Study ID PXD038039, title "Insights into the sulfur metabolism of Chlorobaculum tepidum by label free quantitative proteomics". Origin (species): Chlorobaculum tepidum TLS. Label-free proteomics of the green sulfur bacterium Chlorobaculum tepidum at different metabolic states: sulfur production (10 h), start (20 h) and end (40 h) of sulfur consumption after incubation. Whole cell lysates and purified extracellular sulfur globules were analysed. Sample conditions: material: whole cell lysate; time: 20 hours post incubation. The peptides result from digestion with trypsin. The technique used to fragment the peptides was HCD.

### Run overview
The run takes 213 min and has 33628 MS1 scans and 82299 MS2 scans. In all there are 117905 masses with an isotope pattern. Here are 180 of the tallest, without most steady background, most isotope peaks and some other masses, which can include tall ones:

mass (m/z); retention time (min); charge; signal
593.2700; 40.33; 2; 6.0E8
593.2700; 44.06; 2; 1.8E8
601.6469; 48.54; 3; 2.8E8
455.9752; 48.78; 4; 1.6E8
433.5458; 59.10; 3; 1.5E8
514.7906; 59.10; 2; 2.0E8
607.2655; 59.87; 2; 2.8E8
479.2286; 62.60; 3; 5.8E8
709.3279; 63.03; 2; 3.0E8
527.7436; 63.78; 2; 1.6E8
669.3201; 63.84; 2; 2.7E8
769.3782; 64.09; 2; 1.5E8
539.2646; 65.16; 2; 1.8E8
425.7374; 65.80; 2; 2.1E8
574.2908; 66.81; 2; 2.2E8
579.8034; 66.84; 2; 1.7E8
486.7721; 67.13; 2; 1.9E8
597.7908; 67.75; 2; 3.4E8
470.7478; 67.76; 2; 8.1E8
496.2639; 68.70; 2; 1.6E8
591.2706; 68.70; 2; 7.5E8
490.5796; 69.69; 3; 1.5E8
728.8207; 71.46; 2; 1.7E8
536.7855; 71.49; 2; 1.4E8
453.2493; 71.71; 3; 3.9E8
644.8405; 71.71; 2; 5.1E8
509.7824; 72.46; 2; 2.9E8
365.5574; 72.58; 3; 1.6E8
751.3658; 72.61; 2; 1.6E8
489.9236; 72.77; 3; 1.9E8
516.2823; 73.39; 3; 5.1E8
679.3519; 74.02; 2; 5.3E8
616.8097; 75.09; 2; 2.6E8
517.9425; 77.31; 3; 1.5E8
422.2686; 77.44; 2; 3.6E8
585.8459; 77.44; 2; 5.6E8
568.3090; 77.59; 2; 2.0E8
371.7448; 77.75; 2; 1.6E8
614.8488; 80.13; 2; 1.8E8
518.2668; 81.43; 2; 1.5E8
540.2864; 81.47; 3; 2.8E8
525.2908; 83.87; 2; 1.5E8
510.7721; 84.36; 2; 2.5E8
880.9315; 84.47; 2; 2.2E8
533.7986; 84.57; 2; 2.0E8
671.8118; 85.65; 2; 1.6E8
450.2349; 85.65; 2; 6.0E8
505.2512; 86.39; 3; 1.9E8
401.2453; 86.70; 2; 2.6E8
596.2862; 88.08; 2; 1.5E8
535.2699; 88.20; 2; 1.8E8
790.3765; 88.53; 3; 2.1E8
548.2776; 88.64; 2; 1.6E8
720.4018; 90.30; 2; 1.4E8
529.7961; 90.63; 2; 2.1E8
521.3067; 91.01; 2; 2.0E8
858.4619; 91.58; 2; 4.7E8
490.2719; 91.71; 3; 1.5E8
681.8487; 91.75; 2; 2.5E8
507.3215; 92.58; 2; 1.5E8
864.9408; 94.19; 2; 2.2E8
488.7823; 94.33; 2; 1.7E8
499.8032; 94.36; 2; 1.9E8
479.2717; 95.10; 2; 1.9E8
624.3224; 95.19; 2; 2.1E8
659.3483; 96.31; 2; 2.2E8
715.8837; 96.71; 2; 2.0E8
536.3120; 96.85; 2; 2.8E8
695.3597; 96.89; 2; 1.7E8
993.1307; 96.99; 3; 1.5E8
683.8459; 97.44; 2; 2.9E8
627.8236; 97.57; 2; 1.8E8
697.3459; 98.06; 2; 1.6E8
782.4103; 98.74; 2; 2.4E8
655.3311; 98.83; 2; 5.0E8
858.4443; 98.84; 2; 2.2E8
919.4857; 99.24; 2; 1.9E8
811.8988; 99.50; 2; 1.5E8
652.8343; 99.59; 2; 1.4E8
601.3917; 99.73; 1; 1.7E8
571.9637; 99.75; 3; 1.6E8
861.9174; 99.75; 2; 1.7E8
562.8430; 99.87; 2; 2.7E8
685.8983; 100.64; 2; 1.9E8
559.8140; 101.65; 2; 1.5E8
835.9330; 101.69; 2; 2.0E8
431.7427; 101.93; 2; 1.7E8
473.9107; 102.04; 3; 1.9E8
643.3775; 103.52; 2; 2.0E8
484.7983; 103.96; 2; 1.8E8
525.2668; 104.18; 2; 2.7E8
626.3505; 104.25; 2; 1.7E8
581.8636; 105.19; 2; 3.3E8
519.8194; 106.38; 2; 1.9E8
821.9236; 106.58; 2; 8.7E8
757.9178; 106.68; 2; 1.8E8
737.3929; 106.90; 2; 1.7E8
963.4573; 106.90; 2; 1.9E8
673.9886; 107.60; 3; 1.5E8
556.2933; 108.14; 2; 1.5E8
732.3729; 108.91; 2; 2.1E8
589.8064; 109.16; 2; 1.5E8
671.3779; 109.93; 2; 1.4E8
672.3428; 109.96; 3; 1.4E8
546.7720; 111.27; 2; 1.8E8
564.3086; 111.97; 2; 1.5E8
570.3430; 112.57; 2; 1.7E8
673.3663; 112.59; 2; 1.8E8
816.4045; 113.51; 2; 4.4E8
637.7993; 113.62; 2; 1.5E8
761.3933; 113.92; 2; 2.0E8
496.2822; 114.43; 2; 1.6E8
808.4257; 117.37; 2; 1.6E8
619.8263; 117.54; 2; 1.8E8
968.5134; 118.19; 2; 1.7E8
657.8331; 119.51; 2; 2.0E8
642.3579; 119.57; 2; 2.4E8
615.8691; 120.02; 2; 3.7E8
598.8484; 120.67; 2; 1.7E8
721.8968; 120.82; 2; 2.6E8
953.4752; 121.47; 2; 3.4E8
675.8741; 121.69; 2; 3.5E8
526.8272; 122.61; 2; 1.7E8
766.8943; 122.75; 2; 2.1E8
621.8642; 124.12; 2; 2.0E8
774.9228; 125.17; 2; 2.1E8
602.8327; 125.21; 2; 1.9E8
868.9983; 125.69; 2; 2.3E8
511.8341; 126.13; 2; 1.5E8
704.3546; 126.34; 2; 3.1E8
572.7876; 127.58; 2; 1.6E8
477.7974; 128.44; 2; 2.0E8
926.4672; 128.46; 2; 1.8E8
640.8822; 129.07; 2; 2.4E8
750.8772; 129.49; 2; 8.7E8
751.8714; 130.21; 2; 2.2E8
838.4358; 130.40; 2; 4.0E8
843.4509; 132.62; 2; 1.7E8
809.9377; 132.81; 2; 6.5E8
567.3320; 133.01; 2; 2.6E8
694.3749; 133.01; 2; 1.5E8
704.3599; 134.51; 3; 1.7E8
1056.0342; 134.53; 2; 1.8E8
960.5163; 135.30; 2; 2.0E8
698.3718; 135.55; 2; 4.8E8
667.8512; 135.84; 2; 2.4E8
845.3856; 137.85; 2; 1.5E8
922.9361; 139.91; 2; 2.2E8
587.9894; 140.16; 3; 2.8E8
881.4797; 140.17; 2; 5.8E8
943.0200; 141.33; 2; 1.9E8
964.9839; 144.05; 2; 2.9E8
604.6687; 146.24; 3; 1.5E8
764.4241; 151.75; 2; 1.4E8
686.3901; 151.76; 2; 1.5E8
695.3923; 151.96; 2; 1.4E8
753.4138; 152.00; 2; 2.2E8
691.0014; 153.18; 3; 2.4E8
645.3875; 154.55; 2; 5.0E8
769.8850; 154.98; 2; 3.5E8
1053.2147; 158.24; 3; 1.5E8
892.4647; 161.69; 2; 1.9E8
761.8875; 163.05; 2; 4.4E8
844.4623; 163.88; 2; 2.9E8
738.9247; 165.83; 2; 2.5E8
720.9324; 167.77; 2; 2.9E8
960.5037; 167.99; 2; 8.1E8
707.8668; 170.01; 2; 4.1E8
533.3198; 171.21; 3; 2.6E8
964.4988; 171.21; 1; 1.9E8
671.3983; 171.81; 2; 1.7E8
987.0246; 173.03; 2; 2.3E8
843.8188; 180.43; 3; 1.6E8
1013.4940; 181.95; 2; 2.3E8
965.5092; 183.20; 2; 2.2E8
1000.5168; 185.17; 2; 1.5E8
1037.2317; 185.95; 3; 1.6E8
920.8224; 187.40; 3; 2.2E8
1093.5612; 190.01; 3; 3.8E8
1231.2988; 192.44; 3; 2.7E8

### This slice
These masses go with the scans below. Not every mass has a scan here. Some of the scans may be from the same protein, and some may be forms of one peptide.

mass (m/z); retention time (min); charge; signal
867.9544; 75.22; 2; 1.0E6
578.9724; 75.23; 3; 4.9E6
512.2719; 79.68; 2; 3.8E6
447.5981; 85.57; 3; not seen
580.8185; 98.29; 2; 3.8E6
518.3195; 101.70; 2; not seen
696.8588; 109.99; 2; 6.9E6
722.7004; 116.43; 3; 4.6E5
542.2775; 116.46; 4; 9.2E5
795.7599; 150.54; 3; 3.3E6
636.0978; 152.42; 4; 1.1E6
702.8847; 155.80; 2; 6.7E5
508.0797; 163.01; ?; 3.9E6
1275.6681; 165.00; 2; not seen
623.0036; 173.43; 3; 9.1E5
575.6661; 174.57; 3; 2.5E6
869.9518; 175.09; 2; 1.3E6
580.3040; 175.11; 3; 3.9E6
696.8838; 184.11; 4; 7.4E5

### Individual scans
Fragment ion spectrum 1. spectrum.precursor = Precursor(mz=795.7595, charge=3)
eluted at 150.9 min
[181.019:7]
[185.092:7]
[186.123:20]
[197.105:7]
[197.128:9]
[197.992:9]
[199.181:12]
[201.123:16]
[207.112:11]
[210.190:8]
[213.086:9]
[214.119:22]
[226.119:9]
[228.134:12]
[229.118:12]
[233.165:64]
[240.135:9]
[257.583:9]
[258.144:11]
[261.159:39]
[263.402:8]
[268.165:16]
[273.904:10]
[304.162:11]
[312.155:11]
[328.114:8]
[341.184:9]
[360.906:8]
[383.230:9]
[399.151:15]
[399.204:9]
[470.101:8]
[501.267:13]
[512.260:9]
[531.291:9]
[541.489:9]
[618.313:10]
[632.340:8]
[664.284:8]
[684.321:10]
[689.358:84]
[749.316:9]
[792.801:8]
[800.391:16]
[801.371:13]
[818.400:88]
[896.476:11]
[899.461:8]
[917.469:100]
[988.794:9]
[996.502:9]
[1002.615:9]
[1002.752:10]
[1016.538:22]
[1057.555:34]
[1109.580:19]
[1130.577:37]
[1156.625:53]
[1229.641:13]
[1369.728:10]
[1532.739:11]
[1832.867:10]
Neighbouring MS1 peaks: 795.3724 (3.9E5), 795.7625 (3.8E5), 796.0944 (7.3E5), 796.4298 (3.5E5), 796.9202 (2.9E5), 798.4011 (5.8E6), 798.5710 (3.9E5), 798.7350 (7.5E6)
Peptide call: FIIDEKPDVVVNVVEGTNLER
ID confidence: very high, 99%
Protein: Ferrous iron transport protein B (feoB-2, Q8KGB2)
Identified fragments:
185.092: int(PD-CO)
186.123: int(VN-CO)
201.123: int(ID-CO)
213.086: int(PD)
214.119: int(VN)
228.134: int(NL)
229.118: int(ID)
233.165: a2
240.135: int(EK-H2O)
258.144: int(EK)
261.159: b2
304.162: y2
312.155: int(PDV)
341.184: int(KPD)
531.291: y4
618.313: b5
632.340: y5
689.358: y6
800.391: y7-H2O
801.371: y7-NH3
818.400: y7
899.461: y8-H2O
917.469: y8
1016.538: y9
1057.555: b9
1130.577: y10
1156.625: b10
1229.641: y11
1369.728: b12

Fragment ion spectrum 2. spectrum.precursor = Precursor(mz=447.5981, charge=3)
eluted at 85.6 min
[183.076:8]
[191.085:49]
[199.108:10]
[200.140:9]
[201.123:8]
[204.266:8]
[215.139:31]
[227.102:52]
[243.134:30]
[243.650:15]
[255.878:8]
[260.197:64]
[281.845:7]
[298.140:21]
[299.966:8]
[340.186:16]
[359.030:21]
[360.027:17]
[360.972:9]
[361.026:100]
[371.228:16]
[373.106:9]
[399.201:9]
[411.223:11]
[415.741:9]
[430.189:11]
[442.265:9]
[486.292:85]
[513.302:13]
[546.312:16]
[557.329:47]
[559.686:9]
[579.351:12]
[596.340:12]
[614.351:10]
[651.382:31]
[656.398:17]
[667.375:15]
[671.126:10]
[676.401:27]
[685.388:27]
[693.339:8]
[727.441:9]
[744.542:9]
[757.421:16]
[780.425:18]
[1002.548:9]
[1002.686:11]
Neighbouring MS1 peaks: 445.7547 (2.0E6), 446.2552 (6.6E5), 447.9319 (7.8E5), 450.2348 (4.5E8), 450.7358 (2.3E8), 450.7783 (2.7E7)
Peptide call: AKIEATAVAPELK
ID confidence: very high, 99%
Protein: Ferrous iron transport protein B (feoB-2, Q8KGB2)
Identified fragments:
200.140: b2
243.650: y4²⁺
260.197: y2
298.140: int(APE)
340.186: int(PEL)
371.228: y3-H2O
411.223: int(APEL)
442.265: b4
486.292: y4
513.302: b5
557.329: y5
596.340: b6-H2O
614.351: b6
656.398: y6
667.375: b7-H2O
685.388: b7
727.441: y7

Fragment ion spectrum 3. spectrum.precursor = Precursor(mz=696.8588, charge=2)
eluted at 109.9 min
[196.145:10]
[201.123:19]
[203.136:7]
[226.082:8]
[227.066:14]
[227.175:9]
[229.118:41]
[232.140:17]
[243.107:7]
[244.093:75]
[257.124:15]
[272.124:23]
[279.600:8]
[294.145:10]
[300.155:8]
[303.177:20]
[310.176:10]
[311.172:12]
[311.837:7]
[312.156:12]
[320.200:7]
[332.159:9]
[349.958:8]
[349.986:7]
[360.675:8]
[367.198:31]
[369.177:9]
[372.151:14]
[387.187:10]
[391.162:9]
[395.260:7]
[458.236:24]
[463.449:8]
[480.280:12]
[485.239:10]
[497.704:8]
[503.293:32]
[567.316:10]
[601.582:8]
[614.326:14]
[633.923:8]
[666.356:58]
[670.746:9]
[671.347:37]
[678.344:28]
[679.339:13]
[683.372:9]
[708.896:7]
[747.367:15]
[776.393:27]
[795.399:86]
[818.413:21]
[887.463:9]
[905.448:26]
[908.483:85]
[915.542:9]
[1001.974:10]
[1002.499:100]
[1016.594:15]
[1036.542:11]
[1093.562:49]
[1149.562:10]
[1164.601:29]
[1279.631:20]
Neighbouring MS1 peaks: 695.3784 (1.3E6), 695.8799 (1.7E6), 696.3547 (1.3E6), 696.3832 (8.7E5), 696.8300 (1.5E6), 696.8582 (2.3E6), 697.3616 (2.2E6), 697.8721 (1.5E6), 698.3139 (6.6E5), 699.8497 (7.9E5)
Peptide call: IDAGQLEYSLAGR
ID confidence: very high, 99%
Protein: Ferrous iron transport protein B (feoB-2, Q8KGB2)
Identified fragments:
201.123: a2
229.118: b2
232.140: y2
257.124: int(AGQ)
300.155: b3
303.177: y3
372.151: int(DAGQ)
485.239: b5
503.293: y5
666.356: y6
795.399: y7
908.483: y8
1036.542: y9
1093.562: y10
1164.601: y11
1279.631: y12
Probable co-eluting peptide: DQFPSFGGVPEGR (2+, m/z 696.83): b2 244.093, b3 391.162, y4 458.236, y6 614.326, y7 671.347, y8 818.413, y9 905.448, y10 1002.499, y11 1149.562

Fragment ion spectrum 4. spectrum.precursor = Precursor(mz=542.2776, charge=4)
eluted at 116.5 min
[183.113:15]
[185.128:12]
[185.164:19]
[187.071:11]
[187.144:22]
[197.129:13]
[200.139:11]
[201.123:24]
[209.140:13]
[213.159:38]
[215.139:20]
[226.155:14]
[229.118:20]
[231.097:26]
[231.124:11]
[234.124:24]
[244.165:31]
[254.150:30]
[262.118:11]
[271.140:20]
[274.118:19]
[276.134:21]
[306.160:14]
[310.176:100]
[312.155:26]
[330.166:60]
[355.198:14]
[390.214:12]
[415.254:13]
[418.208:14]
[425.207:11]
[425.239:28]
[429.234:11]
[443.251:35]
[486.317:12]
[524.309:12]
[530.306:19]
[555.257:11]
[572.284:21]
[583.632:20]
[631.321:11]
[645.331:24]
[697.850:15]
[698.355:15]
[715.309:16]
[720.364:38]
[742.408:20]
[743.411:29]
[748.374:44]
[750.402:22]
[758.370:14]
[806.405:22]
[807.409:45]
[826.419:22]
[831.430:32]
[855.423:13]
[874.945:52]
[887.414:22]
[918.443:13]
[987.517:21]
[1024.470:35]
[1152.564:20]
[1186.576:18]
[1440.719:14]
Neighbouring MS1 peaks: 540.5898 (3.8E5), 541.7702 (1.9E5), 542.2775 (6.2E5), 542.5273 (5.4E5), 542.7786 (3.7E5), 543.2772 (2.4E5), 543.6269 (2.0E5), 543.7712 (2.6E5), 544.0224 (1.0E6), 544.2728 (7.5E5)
Peptide call: VGNFPGVTIEKHEGYLDYK
ID confidence: very high, 99%
Protein: Ferrous iron transport protein B (feoB-2, Q8KGB2)
Identified fragments:
254.150: int(PGV)
271.140: b3
310.176: y2
355.198: int(PGVT)
390.214: a4
418.208: b4
425.207: y3
443.251: int(VTIE)
555.257: b6-NH3
572.284: b6
583.632: y15³⁺
697.850: y11²⁺
698.355: y11²⁺ iso1
748.374: y12²⁺
758.370: y6
826.419: y14²⁺
874.945: y15²⁺
887.414: y7
1024.470: y8
1152.564: y9

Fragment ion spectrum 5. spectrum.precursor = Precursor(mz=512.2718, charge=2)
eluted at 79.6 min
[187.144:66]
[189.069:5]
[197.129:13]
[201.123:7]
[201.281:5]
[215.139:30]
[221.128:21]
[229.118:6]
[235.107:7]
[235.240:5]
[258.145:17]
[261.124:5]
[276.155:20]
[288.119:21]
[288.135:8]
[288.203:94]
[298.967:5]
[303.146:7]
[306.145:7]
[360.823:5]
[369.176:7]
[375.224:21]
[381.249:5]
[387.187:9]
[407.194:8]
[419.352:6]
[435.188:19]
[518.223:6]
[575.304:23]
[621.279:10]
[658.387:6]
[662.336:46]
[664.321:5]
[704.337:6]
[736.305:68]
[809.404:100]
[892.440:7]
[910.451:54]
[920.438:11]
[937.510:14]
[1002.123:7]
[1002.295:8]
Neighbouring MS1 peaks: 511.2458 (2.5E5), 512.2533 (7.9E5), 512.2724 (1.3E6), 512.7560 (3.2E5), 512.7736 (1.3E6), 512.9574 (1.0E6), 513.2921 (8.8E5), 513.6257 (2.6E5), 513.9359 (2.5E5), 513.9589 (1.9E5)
Peptide call: ITFSAEVEK
ID confidence: very high, 99%
Protein: Ferrous iron transport protein B (feoB-2, Q8KGB2)
Identified fragments:
187.144: a2
197.129: b2-H2O
201.123: int(EV-CO)
215.139: b2
229.118: int(EV)
235.107: int(FS)
258.145: y2-H2O
276.155: y2
288.119: int(SAE)
288.135: int(FSA-H2O)
306.145: int(FSA)
375.224: y3
387.187: int(SAEV)
407.194: int(TFSA)
435.188: int(FSAE)
575.304: y5
662.336: y6
809.404: y7
892.440: y8-H2O
910.451: y8

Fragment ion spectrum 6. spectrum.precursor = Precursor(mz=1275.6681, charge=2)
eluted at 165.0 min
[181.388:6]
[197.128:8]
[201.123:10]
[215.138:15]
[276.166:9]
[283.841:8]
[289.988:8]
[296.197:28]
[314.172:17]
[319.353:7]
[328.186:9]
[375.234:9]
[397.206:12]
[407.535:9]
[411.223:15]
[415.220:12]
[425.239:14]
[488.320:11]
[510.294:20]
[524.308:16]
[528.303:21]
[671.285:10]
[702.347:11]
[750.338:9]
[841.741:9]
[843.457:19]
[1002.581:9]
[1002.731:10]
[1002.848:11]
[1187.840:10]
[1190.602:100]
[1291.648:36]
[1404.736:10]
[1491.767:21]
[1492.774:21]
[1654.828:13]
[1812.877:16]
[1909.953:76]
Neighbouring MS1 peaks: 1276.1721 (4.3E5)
Peptide call: ITVVDLPGTYSLTPYSPEEIVTR
ID confidence: very high, 99%
Protein: Ferrous iron transport protein B (feoB-2, Q8KGB2)
Identified fragments:
197.128: b2-H2O
201.123: int(TV)
215.138: b2
276.166: y2
296.197: b3-H2O
314.172: int(VVD)
328.186: int(VDL)
375.234: y3
415.220: int(TVVD)
425.239: int(VDLP)
488.320: y4
510.294: b5-H2O
528.303: b5
843.457: y7
1190.602: y10
1291.648: y11
1404.736: y12
1491.767: y13
1492.774: y13 iso1
1654.828: y14
1909.953: y17

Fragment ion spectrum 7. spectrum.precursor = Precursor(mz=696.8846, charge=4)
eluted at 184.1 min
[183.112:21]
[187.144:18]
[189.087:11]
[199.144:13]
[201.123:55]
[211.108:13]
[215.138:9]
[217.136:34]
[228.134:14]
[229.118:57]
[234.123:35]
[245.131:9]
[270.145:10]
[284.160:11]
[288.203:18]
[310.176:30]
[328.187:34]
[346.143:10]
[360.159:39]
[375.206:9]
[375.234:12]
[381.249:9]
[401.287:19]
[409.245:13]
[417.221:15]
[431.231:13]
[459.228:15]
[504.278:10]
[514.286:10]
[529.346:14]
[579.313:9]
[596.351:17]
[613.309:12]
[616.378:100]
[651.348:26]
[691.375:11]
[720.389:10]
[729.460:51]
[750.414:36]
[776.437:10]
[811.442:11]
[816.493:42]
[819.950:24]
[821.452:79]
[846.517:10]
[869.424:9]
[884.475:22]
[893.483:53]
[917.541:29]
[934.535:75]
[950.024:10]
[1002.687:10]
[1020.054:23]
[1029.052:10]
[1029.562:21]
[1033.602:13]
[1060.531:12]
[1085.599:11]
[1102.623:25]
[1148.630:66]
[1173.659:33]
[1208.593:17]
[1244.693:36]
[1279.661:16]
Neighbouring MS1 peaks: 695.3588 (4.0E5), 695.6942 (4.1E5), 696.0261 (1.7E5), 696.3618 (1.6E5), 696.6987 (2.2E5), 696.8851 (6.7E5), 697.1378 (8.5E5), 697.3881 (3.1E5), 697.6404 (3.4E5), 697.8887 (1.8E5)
Peptide call: EVVVSTLGTIFSIGHAAGQTSLSQILR
ID confidence: very high, 99%
Protein: Ferrous iron transport protein B (feoB-2, Q8KGB2)
Identified fragments:
187.144: int(TL-CO)
189.087: int(ST)
199.144: int(VV)
201.123: a2
211.108: b2-H2O
215.138: int(TL)
229.118: b2
288.203: y2
310.176: b3-H2O
328.187: b3
401.287: y3
409.245: b4-H2O
514.286: b5
529.346: y4
616.378: y5
691.375: y13²⁺
729.460: y6
776.437: y15²⁺
811.442: y16-NH3²⁺
816.493: y7
819.950: y16²⁺
884.475: y17-H2O²⁺
893.483: y17²⁺
917.541: y8
950.024: y18²⁺
1020.054: y20-H2O²⁺
1029.052: y20²⁺
1029.562: y20²⁺ iso1
1085.599: y21²⁺
1102.623: y10
1173.659: y11
1244.693: y12

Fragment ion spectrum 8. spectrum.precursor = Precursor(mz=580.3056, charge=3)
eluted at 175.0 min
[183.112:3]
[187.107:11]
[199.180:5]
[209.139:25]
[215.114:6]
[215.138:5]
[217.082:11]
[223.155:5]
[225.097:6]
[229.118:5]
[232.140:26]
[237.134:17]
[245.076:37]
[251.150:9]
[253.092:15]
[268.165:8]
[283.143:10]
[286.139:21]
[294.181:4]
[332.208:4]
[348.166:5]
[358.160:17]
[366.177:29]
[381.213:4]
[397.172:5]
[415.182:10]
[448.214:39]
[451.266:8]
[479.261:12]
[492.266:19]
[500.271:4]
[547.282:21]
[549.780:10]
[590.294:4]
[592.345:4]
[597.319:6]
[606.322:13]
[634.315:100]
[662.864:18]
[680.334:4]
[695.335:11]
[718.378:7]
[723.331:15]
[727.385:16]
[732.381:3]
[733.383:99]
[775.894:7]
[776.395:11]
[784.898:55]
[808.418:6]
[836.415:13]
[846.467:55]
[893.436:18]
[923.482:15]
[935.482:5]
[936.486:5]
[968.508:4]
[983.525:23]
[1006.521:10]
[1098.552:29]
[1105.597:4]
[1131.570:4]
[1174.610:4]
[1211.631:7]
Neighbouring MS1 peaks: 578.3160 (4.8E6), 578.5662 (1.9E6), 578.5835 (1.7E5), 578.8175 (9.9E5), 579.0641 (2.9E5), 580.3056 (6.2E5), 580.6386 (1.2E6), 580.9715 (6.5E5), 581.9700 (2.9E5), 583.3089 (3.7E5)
Peptide call: GLDELLDHIVSVSEGR
ID confidence: very high, 99%
Protein: Ferrous iron transport protein B (feoB-2, Q8KGB2)
Identified fragments:
187.107: int(VS)
215.114: y2-NH3
217.082: int(SE)
223.155: int(HI-CO)
225.097: int(DH-CO)
229.118: int(LD)
232.140: y2
245.076: int(DE)
251.150: int(HI)
253.092: int(DH)
286.139: b3
358.160: int(LDE)
366.177: int(LDH)
397.172: b4-H2O
415.182: b4
448.214: y4
479.261: int(LLDH)
492.266: y9²⁺
547.282: y5
549.780: y10²⁺
597.319: y11-H2O²⁺
606.322: y11²⁺
634.315: y6
662.864: y12²⁺
718.378: y13-H2O²⁺
727.385: y13²⁺
733.383: y7
775.894: y14-H2O²⁺
776.395: y14-H2O²⁺ iso1
784.898: y14²⁺
846.467: y8
893.436: b8
983.525: y9
1006.521: b9
1098.552: y10
1105.597: b10
1174.610: b11-H2O
1211.631: y11

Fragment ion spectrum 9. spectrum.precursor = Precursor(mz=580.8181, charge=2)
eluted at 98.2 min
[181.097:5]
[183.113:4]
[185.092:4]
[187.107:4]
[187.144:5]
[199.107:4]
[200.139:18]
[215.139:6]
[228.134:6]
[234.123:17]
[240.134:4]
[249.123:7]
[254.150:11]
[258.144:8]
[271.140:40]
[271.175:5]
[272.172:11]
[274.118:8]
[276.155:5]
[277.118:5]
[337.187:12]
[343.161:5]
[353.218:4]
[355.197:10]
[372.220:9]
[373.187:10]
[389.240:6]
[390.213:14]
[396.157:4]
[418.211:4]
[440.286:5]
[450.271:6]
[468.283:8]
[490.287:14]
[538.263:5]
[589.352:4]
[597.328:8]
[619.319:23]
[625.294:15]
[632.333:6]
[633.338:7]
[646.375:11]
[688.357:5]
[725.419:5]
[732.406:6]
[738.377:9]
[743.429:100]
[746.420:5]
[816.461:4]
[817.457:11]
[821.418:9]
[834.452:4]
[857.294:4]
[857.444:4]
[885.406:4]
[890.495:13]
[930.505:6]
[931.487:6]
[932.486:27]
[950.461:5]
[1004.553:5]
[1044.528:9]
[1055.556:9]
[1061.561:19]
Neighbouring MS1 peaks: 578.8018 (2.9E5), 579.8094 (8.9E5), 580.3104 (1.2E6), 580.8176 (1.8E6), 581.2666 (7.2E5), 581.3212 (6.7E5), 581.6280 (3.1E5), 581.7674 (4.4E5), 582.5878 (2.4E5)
Relative to scan 4, the neutral mass is about 1005.46 Da lighter. Shared peaks include scan 4's b3 and b4. Moved by the same mass, divided by the ion's charge: scan 4's y15²⁺ to 372.220 (y7²⁺ here).
Peptide call: VGNFPGVTIEK
ID confidence: very high, 99%
Protein: Ferrous iron transport protein B (feoB-2, Q8KGB2)
Identified fragments:
187.144: int(TI-CO)
215.139: int(TI)
254.150: int(PGV)
258.144: y2-H2O
271.140: b3
276.155: y2
355.197: int(PGVT)
372.220: y7²⁺
389.240: y3
390.213: a4
418.211: b4
468.283: int(PGVTI)
490.287: y4
589.352: y5
597.328: int(PGVTIE)
646.375: y6
725.419: y7-H2O
743.429: y7
890.495: y8
1044.528: y10-NH3
1061.561: y10
Probable co-eluting peptide: NLDAIEQSIR (2+, m/z 579.81): b2 228.134, b3 343.161, y5 632.333, y7 816.461, y8 931.487

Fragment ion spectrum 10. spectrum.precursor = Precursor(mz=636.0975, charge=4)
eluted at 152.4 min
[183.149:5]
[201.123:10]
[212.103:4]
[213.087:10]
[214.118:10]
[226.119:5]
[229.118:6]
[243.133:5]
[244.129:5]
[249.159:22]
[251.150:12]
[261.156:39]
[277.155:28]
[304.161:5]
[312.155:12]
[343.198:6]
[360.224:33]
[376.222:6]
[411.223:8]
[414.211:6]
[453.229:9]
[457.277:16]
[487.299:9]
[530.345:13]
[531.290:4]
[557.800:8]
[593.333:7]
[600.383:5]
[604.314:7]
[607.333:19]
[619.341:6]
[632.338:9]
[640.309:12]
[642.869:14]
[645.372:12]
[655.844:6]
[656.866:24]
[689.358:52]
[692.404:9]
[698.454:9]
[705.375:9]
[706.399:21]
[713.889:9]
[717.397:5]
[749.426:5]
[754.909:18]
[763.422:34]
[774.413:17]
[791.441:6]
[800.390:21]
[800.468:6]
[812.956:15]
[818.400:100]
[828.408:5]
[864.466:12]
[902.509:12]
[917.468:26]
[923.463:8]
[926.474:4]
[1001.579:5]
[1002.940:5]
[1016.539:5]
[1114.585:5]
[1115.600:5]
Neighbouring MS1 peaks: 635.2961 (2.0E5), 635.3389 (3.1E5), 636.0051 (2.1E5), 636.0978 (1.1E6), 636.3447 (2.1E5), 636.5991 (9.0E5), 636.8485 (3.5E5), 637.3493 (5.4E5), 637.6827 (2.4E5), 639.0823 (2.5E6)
Compared with scan 1, this peptide measures about 156.10 Da heavier. Shared peaks include that scan's y2, y4, y5, y6, y7, y8 and y9. Moved by the same mass: that scan's b5 to 774.413 (b6 here).
Peptide call: RFIIDEKPDVVVNVVEGTNLER
ID confidence: very high, 99%
Protein: Ferrous iron transport protein B (feoB-2, Q8KGB2)
Identified fragments:
201.123: int(ID-CO)
213.087: int(PD)
214.118: int(VN)
229.118: int(ID)
243.133: int(LE)
304.161: y2
312.155: int(PDV)
411.223: int(PDVV)
530.345: b4
531.290: y4
557.800: b9²⁺
607.333: b10²⁺
632.338: y5
645.372: b5
656.866: b11²⁺
689.358: y6
706.399: b12²⁺
754.909: b13-NH3²⁺
763.422: b13²⁺
774.413: b6
800.390: y7-H2O
812.956: b14²⁺
818.400: y7
902.509: b7
917.468: y8
1016.539: y9
1114.585: b9
Probable co-eluting peptide: HLYPEVTTVFLM[+15.9949]PNVK (3+, m/z 635.34): b2 251.150, y3 360.224, b3 414.211, y4 457.277, y5 604.314, b5 640.309, y6 717.397, y7 864.466

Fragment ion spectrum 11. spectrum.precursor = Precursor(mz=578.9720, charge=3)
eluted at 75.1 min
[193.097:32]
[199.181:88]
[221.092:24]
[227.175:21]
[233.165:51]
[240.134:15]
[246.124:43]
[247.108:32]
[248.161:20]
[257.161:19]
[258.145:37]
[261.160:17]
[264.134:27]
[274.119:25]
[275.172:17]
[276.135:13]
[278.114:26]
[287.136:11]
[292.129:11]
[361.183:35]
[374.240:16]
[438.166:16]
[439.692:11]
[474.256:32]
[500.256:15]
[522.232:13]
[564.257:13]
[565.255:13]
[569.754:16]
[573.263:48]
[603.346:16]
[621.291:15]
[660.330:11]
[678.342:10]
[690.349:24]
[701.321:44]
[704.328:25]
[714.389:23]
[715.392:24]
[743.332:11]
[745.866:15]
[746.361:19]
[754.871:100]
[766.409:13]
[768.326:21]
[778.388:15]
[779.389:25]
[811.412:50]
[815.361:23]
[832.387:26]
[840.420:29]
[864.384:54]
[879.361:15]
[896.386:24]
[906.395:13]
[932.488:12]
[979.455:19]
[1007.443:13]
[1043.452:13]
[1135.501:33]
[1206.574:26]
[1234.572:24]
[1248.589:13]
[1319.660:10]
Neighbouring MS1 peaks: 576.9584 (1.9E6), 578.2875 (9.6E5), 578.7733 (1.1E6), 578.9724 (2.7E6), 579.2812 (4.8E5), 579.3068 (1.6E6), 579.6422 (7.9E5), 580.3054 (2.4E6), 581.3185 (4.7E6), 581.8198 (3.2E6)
Peptide call: LLENDREVYTQVQK
ID confidence: very high, 99%
Protein: Ferrous iron transport protein B (feoB-2, Q8KGB2)
Identified fragments:
199.181: a2
227.175: b2
257.161: y2-H2O
258.145: y2-NH3
275.172: y2
374.240: y3
603.346: y5
690.349: y11²⁺
745.866: y12-H2O²⁺
746.361: y12-NH3²⁺
754.871: y12²⁺
766.409: y6
811.412: y13²⁺
Probable co-eluting peptide: IFQM[+15.9949]M[+15.9949]PETK (2+, m/z 578.77): y2 248.161, b2 261.160, y4 474.256, y5 621.291, y6 768.326, y7 896.386, y8 1043.452

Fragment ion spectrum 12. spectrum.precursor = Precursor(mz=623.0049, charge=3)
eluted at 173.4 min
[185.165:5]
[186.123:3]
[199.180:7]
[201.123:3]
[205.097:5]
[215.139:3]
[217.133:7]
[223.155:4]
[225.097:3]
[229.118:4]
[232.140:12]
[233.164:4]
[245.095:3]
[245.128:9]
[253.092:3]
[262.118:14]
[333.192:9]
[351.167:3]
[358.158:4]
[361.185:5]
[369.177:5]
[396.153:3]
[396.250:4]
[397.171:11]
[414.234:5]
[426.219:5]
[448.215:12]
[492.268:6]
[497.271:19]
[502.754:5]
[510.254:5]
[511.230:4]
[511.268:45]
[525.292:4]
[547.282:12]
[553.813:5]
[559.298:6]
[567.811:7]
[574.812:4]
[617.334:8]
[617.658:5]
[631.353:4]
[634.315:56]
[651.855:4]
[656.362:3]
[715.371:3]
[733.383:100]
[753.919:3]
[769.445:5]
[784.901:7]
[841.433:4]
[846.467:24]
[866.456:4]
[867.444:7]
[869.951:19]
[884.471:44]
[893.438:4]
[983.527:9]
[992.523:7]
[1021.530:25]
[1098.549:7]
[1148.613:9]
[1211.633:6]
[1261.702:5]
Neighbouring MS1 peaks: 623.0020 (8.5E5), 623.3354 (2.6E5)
Against scan 8, the neutral mass is about 128.10 Da heavier. The peaks in common include that scan's y6, y7, y8, y9, y9²⁺, y10, y11 and y14²⁺. Shifted by that mass: that scan's b3 to 414.234 (b4 here), b8 to 1021.530 (b9 here).
Peptide call: KGLDELLDHIVSVSEGR
ID confidence: very high, 99%
Protein: Ferrous iron transport protein B (feoB-2, Q8KGB2)
Identified fragments:
186.123: b2
201.123: int(LD-CO)
225.097: int(DH-CO)
229.118: int(LD)
232.140: y2
253.092: int(DH)
358.158: int(LDE)
361.185: y3
414.234: b4
448.215: y4
492.268: y9²⁺
502.754: b9-NH3²⁺
511.268: b9²⁺
547.282: y5
559.298: b10-NH3²⁺
567.811: b10²⁺
634.315: y6
651.855: b12-H2O²⁺
656.362: b6
715.371: y7-H2O
733.383: y7
769.445: b7
784.901: y14²⁺
841.433: y15²⁺
846.467: y8
866.456: b8-H2O
867.444: b8-NH3
869.951: y16²⁺
884.471: b8
983.527: y9
1021.530: b9
1098.549: y10
1211.633: y11

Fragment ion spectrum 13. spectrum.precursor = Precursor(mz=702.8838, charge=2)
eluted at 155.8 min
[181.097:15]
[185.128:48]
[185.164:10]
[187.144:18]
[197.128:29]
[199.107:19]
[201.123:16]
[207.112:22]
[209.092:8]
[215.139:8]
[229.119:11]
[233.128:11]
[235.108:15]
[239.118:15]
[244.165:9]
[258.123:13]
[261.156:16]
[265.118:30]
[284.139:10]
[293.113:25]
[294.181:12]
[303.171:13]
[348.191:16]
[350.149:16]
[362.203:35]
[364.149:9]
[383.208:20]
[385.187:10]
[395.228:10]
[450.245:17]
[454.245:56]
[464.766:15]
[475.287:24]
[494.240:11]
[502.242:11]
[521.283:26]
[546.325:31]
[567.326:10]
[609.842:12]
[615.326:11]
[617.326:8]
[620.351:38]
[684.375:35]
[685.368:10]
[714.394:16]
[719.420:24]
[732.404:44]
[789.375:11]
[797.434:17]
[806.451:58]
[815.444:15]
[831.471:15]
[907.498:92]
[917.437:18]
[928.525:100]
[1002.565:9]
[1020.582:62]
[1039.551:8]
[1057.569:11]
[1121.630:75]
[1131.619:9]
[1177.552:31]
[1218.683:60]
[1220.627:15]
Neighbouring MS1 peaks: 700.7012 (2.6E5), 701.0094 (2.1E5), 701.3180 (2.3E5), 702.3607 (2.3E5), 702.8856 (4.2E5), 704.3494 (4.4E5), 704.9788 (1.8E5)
Peptide call: WPTLTSVVFQAR
ID confidence: very high, 99%
Protein: Ferrous iron transport protein B (feoB-2, Q8KGB2)
Identified fragments:
284.139: b2
385.187: b3
521.283: y4
609.842: y11²⁺
620.351: y5
719.420: y6
806.451: y7
907.498: y8
1002.565: y9-H2O
1020.582: y9
1121.630: y10
1218.683: y11

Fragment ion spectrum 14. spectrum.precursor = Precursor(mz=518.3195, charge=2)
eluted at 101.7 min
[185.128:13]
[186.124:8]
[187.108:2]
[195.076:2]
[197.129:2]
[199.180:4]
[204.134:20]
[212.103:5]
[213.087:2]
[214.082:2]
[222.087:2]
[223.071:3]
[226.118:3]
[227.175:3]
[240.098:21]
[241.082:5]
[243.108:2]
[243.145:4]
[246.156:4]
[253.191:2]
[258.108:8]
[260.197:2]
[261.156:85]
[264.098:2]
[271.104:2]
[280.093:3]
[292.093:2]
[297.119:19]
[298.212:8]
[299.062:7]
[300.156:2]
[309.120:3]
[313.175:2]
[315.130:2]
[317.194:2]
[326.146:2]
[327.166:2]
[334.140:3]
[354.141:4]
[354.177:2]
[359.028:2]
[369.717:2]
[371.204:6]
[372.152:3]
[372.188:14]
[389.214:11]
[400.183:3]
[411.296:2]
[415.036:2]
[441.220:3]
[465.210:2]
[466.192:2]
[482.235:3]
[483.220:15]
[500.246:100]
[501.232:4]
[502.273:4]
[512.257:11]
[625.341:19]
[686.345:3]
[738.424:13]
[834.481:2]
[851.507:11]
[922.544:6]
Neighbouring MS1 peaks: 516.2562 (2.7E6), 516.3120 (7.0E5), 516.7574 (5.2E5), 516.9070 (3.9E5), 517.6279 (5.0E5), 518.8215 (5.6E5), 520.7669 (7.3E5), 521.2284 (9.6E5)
Peptide call: IALLLAHER
ID confidence: very high, 99%
Protein: Ferrous iron transport protein B (feoB-2, Q8KGB2)
Identified fragments:
185.128: b2
298.212: b3
313.175: y5²⁺
369.717: y6²⁺
411.296: b4
441.220: y3
512.257: y4
625.341: y5
738.424: y6
834.481: y7-NH3
851.507: y7
922.544: y8

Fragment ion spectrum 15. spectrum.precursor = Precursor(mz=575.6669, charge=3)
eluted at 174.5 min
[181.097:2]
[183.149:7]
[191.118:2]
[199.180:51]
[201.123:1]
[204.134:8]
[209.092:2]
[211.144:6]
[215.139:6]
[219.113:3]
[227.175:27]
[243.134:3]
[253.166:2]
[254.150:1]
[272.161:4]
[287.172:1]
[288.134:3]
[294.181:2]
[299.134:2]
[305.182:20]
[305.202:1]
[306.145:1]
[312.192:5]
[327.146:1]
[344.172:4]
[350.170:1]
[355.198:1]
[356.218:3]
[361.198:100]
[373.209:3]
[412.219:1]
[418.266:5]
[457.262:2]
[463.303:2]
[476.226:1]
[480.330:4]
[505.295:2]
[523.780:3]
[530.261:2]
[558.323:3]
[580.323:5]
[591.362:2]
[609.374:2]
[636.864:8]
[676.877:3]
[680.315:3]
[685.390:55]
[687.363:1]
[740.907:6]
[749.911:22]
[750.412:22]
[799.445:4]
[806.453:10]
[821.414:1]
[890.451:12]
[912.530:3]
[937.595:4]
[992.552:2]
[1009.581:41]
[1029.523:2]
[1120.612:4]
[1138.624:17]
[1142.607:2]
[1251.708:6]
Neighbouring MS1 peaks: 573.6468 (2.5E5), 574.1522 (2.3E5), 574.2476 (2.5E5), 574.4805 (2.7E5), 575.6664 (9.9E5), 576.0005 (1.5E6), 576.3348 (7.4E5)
Peptide call: LLEPLIRPLGFDWR
ID confidence: very high, 99%
Protein: Ferrous iron transport protein B (feoB-2, Q8KGB2)
Identified fragments:
183.149: int(PL-CO)
199.180: a2
211.144: int(PL)
215.139: int(LE-CO)
227.175: b2
243.134: int(LE)
344.172: y2-NH3
356.218: b3
361.198: y2
457.262: y11³⁺
476.226: y3
480.330: int(PLIR)
523.780: y8²⁺
530.261: int(PLGFD)
580.323: y9²⁺
636.864: y10²⁺
676.877: y11-NH3²⁺
680.315: y5
685.390: y11²⁺
740.907: y12-H2O²⁺
749.911: y12²⁺
750.412: y12²⁺ iso1
806.453: y13²⁺
890.451: y7
1029.523: y8-NH3
1142.607: y9-NH3

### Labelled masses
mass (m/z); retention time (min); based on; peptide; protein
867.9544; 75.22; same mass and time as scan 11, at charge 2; LLENDREVYTQVQK; feoB-2
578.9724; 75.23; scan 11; LLENDREVYTQVQK; feoB-2
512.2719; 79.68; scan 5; ITFSAEVEK; feoB-2
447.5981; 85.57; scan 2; AKIEATAVAPELK; feoB-2
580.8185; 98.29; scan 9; VGNFPGVTIEK; feoB-2
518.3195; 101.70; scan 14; IALLLAHER; feoB-2
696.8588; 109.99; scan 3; IDAGQLEYSLAGR; feoB-2
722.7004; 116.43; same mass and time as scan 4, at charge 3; VGNFPGVTIEKHEGYLDYK; feoB-2
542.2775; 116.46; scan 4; VGNFPGVTIEKHEGYLDYK; feoB-2
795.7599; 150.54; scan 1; FIIDEKPDVVVNVVEGTNLER; feoB-2
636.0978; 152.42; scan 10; RFIIDEKPDVVVNVVEGTNLER; feoB-2
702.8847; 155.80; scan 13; WPTLTSVVFQAR; feoB-2
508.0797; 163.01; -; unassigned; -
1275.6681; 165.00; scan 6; ITVVDLPGTYSLTPYSPEEIVTR; feoB-2
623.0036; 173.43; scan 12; KGLDELLDHIVSVSEGR; feoB-2
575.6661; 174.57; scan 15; LLEPLIRPLGFDWR; feoB-2
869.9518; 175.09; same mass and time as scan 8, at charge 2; GLDELLDHIVSVSEGR; feoB-2
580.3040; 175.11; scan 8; GLDELLDHIVSVSEGR; feoB-2
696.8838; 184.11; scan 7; EVVVSTLGTIFSIGHAAGQTSLSQILR; feoB-2

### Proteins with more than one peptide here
- Scans 1, 2, 3, 4, 5, 6, 7, 8, 9, 10, 11, 12, 13, 14 and 15: 15 peptides of Ferrous iron transport protein B (feoB-2, Q8KGB2). These scans cover residues 33-51, 55-99, 153-169, 177-185, 190-198, 213-226, 502-513, 555-567, 578-590, 594-607 and 620-646 of its 712 residues.